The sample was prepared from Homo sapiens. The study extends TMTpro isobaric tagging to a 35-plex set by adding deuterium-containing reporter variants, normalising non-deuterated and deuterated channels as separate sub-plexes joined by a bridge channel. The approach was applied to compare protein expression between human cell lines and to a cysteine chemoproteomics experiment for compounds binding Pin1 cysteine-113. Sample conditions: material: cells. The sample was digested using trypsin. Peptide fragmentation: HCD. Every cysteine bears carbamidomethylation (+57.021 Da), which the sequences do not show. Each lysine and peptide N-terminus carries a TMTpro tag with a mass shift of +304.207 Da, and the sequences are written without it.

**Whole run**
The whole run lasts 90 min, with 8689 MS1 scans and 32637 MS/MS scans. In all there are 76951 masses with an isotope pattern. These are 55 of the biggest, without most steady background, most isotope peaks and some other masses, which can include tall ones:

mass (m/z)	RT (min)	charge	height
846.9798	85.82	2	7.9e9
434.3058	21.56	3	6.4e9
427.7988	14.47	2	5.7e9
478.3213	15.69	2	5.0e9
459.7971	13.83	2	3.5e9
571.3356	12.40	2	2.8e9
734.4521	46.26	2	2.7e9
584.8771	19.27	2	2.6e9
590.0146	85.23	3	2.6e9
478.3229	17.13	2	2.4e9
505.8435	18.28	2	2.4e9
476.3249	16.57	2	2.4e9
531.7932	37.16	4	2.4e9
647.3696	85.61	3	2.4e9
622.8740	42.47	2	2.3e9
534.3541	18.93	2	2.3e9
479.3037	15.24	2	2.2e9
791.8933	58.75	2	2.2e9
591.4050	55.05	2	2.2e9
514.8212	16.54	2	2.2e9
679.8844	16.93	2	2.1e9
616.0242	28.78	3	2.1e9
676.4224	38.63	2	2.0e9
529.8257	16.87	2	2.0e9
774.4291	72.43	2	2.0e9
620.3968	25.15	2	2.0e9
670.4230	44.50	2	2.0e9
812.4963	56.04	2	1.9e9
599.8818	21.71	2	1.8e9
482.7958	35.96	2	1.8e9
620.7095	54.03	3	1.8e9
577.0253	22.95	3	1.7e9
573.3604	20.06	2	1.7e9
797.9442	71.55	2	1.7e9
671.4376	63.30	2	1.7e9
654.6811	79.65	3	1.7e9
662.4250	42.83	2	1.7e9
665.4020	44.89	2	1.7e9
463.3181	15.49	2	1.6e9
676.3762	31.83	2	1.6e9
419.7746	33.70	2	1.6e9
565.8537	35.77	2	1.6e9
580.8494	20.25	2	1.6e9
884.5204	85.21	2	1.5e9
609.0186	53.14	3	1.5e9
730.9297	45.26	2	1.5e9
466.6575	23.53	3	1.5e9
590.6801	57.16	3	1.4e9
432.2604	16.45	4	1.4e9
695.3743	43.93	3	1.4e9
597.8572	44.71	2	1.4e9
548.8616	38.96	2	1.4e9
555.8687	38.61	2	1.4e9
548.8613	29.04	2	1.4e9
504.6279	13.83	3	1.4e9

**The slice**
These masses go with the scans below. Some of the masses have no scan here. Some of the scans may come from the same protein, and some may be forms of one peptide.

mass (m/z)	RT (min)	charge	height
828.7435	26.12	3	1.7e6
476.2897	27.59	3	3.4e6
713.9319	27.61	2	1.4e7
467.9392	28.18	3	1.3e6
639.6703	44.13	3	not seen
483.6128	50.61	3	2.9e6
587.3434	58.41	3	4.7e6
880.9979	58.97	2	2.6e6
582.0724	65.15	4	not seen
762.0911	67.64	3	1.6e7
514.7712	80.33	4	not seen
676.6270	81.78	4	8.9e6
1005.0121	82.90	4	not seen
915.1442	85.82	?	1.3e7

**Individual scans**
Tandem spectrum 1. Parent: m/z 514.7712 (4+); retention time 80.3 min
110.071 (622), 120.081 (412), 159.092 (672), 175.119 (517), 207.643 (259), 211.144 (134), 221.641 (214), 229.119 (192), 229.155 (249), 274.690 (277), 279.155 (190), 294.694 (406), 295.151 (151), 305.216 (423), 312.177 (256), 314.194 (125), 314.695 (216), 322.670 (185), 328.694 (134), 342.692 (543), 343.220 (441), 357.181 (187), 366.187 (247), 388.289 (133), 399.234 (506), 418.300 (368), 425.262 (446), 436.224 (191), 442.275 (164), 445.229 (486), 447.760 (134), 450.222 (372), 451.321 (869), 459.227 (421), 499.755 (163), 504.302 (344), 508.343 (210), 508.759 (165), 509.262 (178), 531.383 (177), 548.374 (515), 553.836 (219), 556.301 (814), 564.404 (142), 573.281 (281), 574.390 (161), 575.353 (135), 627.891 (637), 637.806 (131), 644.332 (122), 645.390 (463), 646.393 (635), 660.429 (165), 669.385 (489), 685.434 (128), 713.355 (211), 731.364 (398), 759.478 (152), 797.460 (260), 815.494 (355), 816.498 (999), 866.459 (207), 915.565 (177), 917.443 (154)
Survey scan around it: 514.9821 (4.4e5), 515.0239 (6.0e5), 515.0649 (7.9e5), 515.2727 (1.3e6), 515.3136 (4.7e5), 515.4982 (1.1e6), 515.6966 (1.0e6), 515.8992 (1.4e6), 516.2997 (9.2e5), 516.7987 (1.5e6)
Assignment: HDSSWVEELLMLHR, probability 99%
Source protein: Ectonucleotide pyrophosphatase/phosphodiesterase family member 1 (ENPP1, P22413)
Fragment annotation: {"y4": 556.301, "immonium W": 159.092, "immonium H": 110.071, "y1": 175.119, "y5": 669.385, "y3": 425.262, "cleaved tag": 305.216, "b5++": 459.227, "b4": 731.364, "b5-H2O++": 450.222, "b7++": 573.281, "y2": 312.177, "b4++": 366.187, "b1++": 221.641, "b4-H2O": 713.355, "b2++": 279.155, "b4-H2O++": 357.181, "b3++": 322.670, "b6++ isotope": 509.262, "b6++": 508.759, "b1": 442.275, "b6-H2O++": 499.755, "b5": 917.443, "y2-NH3": 295.151, "b8++": 637.806, "b3": 644.332}

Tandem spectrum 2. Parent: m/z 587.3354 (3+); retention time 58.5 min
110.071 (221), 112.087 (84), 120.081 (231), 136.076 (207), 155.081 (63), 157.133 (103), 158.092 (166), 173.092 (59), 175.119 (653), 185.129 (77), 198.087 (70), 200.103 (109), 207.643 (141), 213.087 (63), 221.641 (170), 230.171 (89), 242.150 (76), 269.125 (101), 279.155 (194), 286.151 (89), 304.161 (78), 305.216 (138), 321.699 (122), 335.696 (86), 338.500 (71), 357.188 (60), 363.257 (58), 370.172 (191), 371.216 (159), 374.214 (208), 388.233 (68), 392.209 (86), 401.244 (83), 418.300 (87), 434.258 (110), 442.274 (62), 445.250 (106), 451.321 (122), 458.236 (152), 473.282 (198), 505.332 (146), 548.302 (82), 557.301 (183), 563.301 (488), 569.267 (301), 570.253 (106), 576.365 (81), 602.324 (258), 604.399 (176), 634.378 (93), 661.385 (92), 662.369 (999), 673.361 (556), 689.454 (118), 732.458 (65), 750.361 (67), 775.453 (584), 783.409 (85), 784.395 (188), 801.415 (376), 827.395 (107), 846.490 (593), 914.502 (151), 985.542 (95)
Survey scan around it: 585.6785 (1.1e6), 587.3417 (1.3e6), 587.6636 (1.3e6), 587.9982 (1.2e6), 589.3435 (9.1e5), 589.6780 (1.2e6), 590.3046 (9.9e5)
Assignment: EEVLALQAEVAQR, probability 99%
Source protein: Adenylyltransferase and sulfurtransferase MOCS3 (MOCS3, O95396)
Fragment annotation: {"b3": 662.369, "y1": 175.119, "b5": 846.490, "b4": 775.453, "y6": 673.361, "b2": 563.301, "y7": 801.415, "y5": 602.324, "y3": 374.214, "y4": 473.282, "y7-NH3": 784.395, "y1-NH3": 158.092, "y8": 914.502, "cleaved tag": 305.216, "b1": 434.258, "internal QA": 200.103, "internal LA-CO": 157.133, "y9": 985.542, "a3": 634.378, "y2-NH3": 286.151, "y7-H2O++": 392.209, "y7-H2O": 783.409, "immonium R-NH3": 112.087, "internal LA": 185.129, "internal LQ": 242.150, "y3-NH3": 357.188}

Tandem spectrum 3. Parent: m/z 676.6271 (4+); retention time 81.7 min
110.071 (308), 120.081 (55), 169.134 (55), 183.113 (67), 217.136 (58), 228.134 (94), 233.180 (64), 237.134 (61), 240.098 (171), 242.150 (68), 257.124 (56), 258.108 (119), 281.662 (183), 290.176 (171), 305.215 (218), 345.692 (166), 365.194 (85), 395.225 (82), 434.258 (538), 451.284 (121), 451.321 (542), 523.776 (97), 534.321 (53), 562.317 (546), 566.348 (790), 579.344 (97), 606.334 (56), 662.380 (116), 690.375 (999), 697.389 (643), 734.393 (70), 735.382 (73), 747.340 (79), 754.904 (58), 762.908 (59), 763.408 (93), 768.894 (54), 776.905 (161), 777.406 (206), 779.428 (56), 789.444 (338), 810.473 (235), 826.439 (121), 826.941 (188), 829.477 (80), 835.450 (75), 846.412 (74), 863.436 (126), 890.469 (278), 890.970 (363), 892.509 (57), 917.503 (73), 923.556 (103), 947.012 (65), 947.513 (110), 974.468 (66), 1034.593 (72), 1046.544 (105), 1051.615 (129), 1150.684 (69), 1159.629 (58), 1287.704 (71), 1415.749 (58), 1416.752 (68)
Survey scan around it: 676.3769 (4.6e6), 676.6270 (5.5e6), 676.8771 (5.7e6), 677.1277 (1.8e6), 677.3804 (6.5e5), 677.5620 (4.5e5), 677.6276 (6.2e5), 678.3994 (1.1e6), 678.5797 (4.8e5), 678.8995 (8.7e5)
Assignment: EQQVQELQQHVQLLMDK via the M+1 peak, probability 99%
Source protein: TBC1 domain family member 2A (TBC1D2, Q9BYX2)
Fragment annotation: {"b3": 690.375, "y2": 566.348, "y3": 697.389, "b2": 562.317, "y1": 451.321, "b1": 434.258, "b12++ isotope": 890.970, "b4": 789.444, "immonium H": 110.071, "b12++": 890.469, "y4": 810.473, "cleaved tag": 305.215, "b10++ isotope": 777.406, "b11++ isotope": 826.941, "internal QE-H2O": 240.098, "b10++": 776.905, "y6": 1051.615, "b11++": 826.439, "internal QE": 258.108, "a3": 662.380, "b13++ isotope": 947.513, "b6": 1046.544, "y5": 923.556, "internal QV": 228.134, "internal QHV": 365.194, "b5": 917.503, "y6-NH3": 1034.593, "y7": 1150.684, "b9 isotope": 1416.752, "internal LQ": 242.150, "b13++": 947.012, "internal HV": 237.134, "b7": 1159.629, "b9": 1415.749, "internal QQ": 257.124, "a2": 534.321}

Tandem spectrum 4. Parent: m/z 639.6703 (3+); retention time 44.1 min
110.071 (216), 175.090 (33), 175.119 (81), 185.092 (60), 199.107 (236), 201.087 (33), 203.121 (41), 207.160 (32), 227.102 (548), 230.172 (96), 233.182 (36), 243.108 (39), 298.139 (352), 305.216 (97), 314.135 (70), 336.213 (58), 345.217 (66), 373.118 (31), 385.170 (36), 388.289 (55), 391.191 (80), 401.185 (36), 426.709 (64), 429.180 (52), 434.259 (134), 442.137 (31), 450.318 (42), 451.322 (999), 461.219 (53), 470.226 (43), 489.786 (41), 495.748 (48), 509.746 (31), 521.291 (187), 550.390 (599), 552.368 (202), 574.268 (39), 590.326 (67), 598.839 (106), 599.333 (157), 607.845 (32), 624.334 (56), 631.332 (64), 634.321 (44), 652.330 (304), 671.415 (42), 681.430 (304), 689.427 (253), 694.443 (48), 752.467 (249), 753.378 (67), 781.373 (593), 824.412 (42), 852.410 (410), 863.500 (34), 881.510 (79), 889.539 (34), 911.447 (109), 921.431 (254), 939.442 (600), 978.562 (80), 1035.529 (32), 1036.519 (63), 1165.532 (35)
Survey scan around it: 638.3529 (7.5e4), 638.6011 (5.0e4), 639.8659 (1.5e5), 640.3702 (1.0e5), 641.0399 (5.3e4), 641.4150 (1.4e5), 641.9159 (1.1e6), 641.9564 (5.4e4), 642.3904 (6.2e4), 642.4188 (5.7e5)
Assignment: ESMEASPEAMVK, probability 99%
Source protein: MAP7 domain-containing protein 3 (MAP7D3, Q8IWC1)
Fragment annotation: {"y1": 451.322, "b6": 939.442, "y2": 550.390, "b4": 781.373, "internal PE": 227.102, "b5": 852.410, "internal PEA": 298.139, "y3": 681.430, "b3": 652.330, "b6-H2O": 921.431, "y4": 752.467, "internal PE-CO": 199.107, "b2": 521.291, "b1": 434.259, "a6": 911.447, "cleaved tag": 305.216, "y6": 978.562, "y5": 881.510, "internal SPE": 314.135, "a4": 753.378, "internal SP": 185.092, "a3": 624.334, "internal PEAM": 429.180, "b3-H2O": 634.321, "a5": 824.412, "y6++": 489.786, "internal EASP": 385.170, "b8": 1165.532, "y5-H2O": 863.500, "internal EA": 201.087}

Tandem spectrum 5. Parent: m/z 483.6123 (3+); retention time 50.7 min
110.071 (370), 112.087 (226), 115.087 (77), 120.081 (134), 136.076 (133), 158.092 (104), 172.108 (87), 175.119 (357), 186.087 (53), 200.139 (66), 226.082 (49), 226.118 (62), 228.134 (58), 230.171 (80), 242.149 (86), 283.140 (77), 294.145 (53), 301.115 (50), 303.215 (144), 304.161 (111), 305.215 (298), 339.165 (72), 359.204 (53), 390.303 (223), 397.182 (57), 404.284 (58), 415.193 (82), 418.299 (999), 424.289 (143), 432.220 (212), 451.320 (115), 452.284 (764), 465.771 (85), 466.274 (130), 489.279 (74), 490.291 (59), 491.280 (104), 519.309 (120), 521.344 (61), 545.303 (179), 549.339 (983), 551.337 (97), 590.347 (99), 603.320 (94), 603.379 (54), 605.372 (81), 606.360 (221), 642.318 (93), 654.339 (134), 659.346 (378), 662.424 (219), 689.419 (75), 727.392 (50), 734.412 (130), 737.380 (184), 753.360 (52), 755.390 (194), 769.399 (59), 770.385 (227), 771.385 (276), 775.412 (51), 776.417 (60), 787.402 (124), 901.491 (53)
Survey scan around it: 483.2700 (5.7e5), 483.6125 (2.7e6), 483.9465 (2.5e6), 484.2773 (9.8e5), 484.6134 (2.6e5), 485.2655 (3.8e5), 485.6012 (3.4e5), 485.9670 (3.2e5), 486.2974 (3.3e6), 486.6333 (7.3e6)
Assignment: IMLQNLQER, probability 99%
Source protein: MAP7 domain-containing protein 3 (MAP7D3, Q8IWC1)
Fragment annotation: {"b1": 418.299, "b2": 549.339, "y5": 659.346, "y1": 175.119, "cleaved tag": 305.215, "y6-NH3": 770.385, "immonium R-NH3": 112.087, "a1": 390.303, "b3": 662.424, "y3": 432.220, "y4": 545.303, "y6": 787.402, "y2": 304.161, "y1-NH3": 158.092, "y5-NH3": 642.318, "internal LQ": 242.149, "y3-NH3": 415.193, "internal NL-CO": 200.139, "a2": 521.344, "y6-H2O": 769.399, "internal NL": 228.134}

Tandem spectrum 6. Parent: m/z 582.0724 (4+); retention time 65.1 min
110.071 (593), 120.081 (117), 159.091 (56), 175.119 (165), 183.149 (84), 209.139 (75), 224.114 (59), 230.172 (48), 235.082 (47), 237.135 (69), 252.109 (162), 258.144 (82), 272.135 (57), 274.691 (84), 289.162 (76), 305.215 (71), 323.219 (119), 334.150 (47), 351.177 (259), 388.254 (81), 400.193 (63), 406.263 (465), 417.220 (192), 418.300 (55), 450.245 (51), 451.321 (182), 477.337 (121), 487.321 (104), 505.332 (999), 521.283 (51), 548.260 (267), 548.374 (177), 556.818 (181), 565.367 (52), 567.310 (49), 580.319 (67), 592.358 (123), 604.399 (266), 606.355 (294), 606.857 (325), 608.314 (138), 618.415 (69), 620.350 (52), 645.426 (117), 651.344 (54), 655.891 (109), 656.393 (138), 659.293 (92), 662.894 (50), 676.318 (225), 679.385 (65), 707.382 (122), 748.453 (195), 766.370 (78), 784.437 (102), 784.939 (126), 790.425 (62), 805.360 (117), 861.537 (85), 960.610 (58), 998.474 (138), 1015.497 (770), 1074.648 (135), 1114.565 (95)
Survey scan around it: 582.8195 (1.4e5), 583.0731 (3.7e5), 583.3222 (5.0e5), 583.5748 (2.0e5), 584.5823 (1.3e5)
Assignment: TVVSGLVNHVPLEQMQNR, probability 99%
Source protein: Aminoacyl tRNA synthase complex-interacting multifunctional protein 1 (AIMP1, Q12904)
Fragment annotation: {"b2": 505.332, "y8": 1015.497, "immonium H": 110.071, "b1": 406.263, "b9++ isotope": 606.857, "b9++": 606.355, "y4": 548.260, "b3": 604.399, "internal VNH": 351.177, "y5": 676.318, "b5": 748.453, "y3": 417.220, "y1": 175.119, "internal NH": 252.109, "b10++ isotope": 656.393, "y8-NH3": 998.474, "b8": 1074.648, "a2": 477.337, "y6": 805.360, "b10++": 655.891, "b2-H2O": 487.321, "y9": 1114.565, "y5-NH3": 659.293, "b6": 861.537, "internal SGL": 258.144, "y2": 289.162, "internal HV-CO": 209.139, "cleaved tag": 305.215, "internal HV": 237.135, "y3-NH3": 400.193, "internal NH-CO": 224.114, "b7": 960.610, "y2-NH3": 272.135, "internal VNHV": 450.245}

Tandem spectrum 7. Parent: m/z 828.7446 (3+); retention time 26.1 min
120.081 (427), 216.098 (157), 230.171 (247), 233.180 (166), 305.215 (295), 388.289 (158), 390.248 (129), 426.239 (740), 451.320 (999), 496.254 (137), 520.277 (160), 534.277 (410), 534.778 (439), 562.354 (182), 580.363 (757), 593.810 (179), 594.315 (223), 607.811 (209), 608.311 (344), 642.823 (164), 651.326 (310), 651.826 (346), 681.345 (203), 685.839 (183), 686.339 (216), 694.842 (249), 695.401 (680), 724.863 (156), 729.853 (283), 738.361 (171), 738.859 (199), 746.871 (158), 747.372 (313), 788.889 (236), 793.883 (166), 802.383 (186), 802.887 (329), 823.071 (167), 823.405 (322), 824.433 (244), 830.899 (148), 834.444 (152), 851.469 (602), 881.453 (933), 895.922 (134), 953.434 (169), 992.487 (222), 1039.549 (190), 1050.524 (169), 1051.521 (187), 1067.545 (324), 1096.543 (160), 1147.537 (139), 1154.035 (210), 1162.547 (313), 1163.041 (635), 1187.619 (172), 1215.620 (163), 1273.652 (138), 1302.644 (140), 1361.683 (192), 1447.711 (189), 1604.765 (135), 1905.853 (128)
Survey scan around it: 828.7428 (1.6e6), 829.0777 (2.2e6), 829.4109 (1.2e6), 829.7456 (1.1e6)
Assignment: RFQDSEFSSSQGEDEK, probability 99%
Source protein: Soluble lamin-associated protein of 75 kDa (FAM169A, Q9Y6X4)
Fragment annotation: {"y1": 451.320, "y5": 881.453, "y2": 580.363, "b4++": 426.239, "b4": 851.469, "b6++ isotope": 534.778, "immonium F": 120.081, "b6++": 534.277, "b8++ isotope": 651.826, "b11++ isotope": 802.887, "b6": 1067.545, "prec-NH3+++ isotope": 823.405, "b8++": 651.326, "cleaved tag": 305.215, "b9++": 694.842, "y4": 824.433, "y6-NH3": 992.487, "b9-H2O++ isotope": 686.339, "b7++": 607.811, "b10++ isotope": 738.859, "a6": 1039.549, "b6-NH3 isotope": 1051.521, "b11++": 802.383, "b9-H2O++": 685.839, "y2-H2O": 562.354, "b10++": 738.361, "b6-NH3": 1050.524, "prec-NH3+++": 823.071, "y7": 1096.543, "internal SQ": 216.098, "b4-NH3": 834.444, "b12++": 830.899, "y6-H2O++": 496.254}

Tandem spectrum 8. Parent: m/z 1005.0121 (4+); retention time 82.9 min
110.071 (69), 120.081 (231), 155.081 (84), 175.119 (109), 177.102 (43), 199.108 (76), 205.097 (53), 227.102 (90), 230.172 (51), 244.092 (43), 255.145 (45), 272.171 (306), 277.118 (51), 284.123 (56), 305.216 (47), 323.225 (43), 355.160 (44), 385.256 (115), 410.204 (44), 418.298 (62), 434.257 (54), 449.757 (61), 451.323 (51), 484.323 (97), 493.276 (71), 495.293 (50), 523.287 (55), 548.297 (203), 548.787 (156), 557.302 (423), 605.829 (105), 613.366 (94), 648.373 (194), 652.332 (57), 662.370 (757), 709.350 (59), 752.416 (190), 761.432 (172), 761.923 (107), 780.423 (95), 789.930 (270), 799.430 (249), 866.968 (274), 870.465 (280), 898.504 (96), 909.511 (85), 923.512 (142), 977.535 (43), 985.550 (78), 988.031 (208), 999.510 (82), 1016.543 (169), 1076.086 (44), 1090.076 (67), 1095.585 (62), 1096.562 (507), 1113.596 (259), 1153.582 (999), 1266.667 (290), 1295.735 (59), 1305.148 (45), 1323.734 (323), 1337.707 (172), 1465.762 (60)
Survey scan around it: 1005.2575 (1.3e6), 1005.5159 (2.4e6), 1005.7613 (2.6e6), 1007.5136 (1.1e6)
Assignment: LSQQHSQPLPTGPGLEGFEEDGAALGPEAGEEVLPR, probability 99%
Source protein: Bromodomain-containing protein 1 (BRD1, O95696)
Fragment annotation: {"y11": 1153.582, "b9++": 662.370, "y10": 1096.562, "b7++": 557.302, "b9": 1323.734, "y2": 272.171, "y12": 1266.667, "y8": 870.465, "b14++": 866.968, "b12++": 789.930, "b7": 1113.596, "y7": 799.430, "immonium F": 120.081, "b16++": 988.031, "b7-H2O++": 548.297, "b11-H2O++": 752.416, "y13": 1337.707, "b17++": 1016.543, "y10++": 548.787, "b15++": 923.512, "y3": 385.256, "y1": 175.119, "b8++": 605.829, "y4": 484.323, "b5": 898.504, "y5": 613.366, "internal PE": 227.102, "internal GP": 155.081, "y9": 999.510, "internal PT": 199.108, "b6++": 493.276, "immonium H": 110.071, "b18++": 1090.076, "b1": 418.298, "b7-H2O": 1095.585, "b5++": 449.757, "y15": 1465.762, "a9": 1295.735, "internal GPE": 284.123, "internal PTGPGL": 523.287, "internal GF": 205.097, "internal FE": 277.118, "cleaved tag": 305.216, "b22++": 1305.148, "y2-NH3": 255.145, "internal PTGPG": 410.204, "internal GPEA": 355.160, "internal GF-CO": 177.102, "internal DGA": 244.092}

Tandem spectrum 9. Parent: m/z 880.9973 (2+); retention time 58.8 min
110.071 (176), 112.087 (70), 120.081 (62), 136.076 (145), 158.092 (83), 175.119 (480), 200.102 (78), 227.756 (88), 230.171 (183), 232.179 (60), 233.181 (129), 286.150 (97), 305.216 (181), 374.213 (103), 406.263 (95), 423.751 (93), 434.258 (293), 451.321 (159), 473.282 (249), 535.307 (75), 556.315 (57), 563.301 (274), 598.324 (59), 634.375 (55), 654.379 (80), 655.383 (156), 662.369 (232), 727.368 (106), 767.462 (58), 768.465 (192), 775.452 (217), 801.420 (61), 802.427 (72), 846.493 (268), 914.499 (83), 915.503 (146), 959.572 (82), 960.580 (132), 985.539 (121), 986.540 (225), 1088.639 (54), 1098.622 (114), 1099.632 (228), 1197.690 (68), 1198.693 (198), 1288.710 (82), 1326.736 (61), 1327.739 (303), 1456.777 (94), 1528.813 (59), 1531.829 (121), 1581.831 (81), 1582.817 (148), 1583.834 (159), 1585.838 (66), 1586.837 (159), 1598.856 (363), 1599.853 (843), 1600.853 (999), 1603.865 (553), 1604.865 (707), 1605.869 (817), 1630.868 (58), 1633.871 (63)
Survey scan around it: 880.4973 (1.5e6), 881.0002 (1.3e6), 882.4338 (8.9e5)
Assignment: EEVLALQAEVAQR via the M+1 peak, probability 99%
Source protein: Adenylyltransferase and sulfurtransferase MOCS3 (MOCS3, O95396)
Fragment annotation: {"y1": 175.119, "y12 isotope": 1327.739, "b1": 434.258, "b2": 563.301, "b5": 846.493, "y4": 473.282, "b3": 662.369, "y10 isotope": 1099.632, "y9 isotope": 986.540, "b4": 775.452, "y11 isotope": 1198.693, "cleaved tag": 305.216, "y8 isotope": 915.503, "b6 isotope": 960.580, "y9": 985.539, "y10": 1098.622, "y3": 374.213, "y2-NH3": 286.150, "a1": 406.263, "y1-NH3": 158.092, "y8": 914.499, "b6": 959.572, "a2": 535.307, "y7 isotope": 802.427, "immonium R-NH3": 112.087, "y11": 1197.690, "y12": 1326.736, "y7": 801.420, "a3": 634.375}

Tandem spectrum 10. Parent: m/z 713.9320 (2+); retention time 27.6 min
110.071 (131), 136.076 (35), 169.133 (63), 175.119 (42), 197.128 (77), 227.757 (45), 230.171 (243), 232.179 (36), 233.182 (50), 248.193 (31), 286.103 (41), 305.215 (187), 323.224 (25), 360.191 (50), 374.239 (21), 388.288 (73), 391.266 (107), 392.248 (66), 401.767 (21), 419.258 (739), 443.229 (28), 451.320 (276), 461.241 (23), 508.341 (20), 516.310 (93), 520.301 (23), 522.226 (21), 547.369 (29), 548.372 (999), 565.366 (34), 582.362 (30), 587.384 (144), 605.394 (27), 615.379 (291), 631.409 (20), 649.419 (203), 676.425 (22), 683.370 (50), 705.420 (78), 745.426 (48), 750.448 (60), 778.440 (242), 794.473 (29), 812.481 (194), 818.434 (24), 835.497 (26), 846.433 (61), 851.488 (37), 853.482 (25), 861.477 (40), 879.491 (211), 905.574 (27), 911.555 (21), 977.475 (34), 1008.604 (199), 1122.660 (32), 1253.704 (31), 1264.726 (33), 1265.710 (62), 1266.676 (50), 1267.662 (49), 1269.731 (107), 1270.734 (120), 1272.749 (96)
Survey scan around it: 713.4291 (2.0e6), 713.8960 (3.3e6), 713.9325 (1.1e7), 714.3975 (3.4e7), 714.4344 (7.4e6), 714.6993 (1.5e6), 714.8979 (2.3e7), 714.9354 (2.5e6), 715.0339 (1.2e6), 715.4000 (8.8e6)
Assignment: NPVYTPK, probability 99%
Source protein: Ectonucleotide pyrophosphatase/phosphodiesterase family member 1 (ENPP1, P22413)
Fragment annotation: {"y2": 548.372, "b1": 419.258, "b3": 615.379, "y1": 451.320, "b4": 778.440, "b5": 879.491, "y3": 649.419, "y6": 1008.604, "y4": 812.481, "cleaved tag": 305.215, "a3": 587.384, "a1": 391.266, "b2": 516.310, "prec-NH3++": 705.420, "internal PV": 197.128, "internal PV-CO": 169.133, "a4": 750.448, "internal PVY": 360.191, "b5-H2O": 861.477, "immonium Y": 136.076, "y4-H2O": 794.473, "internal PVYT": 461.241, "y5": 911.555, "y3-H2O": 631.409}

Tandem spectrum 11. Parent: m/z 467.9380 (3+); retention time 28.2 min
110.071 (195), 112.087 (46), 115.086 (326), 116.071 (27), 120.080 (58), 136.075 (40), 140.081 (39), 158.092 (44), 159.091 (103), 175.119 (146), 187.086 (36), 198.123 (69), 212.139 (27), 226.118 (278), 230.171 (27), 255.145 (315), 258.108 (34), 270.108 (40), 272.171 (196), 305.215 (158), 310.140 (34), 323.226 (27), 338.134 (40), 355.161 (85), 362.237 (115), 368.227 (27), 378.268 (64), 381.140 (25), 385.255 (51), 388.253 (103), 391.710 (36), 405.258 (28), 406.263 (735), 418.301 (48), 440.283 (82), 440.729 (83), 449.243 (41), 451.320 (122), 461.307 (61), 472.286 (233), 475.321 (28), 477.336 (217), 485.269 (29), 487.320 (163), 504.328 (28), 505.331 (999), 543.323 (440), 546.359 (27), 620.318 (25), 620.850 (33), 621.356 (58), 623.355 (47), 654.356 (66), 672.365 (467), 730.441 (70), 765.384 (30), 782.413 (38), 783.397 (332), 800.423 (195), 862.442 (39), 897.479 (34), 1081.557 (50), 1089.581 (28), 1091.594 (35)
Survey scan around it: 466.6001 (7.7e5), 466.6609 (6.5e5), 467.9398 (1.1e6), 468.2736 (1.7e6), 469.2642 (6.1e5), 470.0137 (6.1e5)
Assignment: TVPQEASLPR, probability 99%
Source protein: H(+)/Cl(-) exchange transporter 7 (CLCN7, P51798)
Fragment annotation: {"b2": 505.331, "b1": 406.263, "y6": 672.365, "y5": 543.323, "y7-NH3": 783.397, "y2-NH3": 255.145, "internal PQ": 226.118, "y4": 472.286, "a2": 477.336, "y2": 272.171, "y7": 800.423, "b2-H2O": 487.320, "cleaved tag": 305.215, "y1": 175.119, "internal PQE": 355.161, "y8-NH3++": 440.729, "b4": 730.441, "internal PQ-CO": 198.123, "y6-H2O": 654.356, "a1": 378.268, "y3": 385.255, "immonium R-NH3": 112.087, "y1-NH3": 158.092, "y8++": 449.243, "y7-H2O": 782.413, "y7-H2O++": 391.710, "internal QE": 258.108, "y8": 897.479, "y3-NH3": 368.227}

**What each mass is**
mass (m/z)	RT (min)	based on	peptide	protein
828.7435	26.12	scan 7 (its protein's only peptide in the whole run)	RFQDSEFSSSQGEDEK	FAM169A (rests on one peptide)
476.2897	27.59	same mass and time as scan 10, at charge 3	NPVYTPK	ENPP1
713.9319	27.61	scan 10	NPVYTPK	ENPP1
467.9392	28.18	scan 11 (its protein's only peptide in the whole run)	TVPQEASLPR	CLCN7 (rests on one peptide)
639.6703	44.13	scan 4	ESMEASPEAMVK	MAP7D3
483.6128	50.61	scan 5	IMLQNLQER	MAP7D3
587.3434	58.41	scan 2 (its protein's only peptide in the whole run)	EEVLALQAEVAQR	MOCS3 (rests on one peptide)
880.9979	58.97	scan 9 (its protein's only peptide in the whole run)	EEVLALQAEVAQR via the M+1 peak	MOCS3 (rests on one peptide)
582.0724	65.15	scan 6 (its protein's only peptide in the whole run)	TVVSGLVNHVPLEQMQNR	AIMP1 (rests on one peptide)
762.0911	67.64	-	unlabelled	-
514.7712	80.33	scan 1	HDSSWVEELLMLHR	ENPP1
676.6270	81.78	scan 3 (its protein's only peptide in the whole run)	EQQVQELQQHVQLLMDK via the M+1 peak	TBC1D2 (rests on one peptide)
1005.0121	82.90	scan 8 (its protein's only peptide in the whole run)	LSQQHSQPLPTGPGLEGFEEDGAALGPEAGEEVLPR	BRD1 (rests on one peptide)
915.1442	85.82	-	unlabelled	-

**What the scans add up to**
- Scans 1 and 10: 2 peptides of Ectonucleotide pyrophosphatase/phosphodiesterase family member 1 (ENPP1, P22413). These scans cover residues 597-603 and 873-886 of its 925 residues.
- Scans 4 and 5: 2 peptides of MAP7 domain-containing protein 3 (MAP7D3, Q8IWC1). These scans cover residues 436-447 and 700-708 of its 876 residues.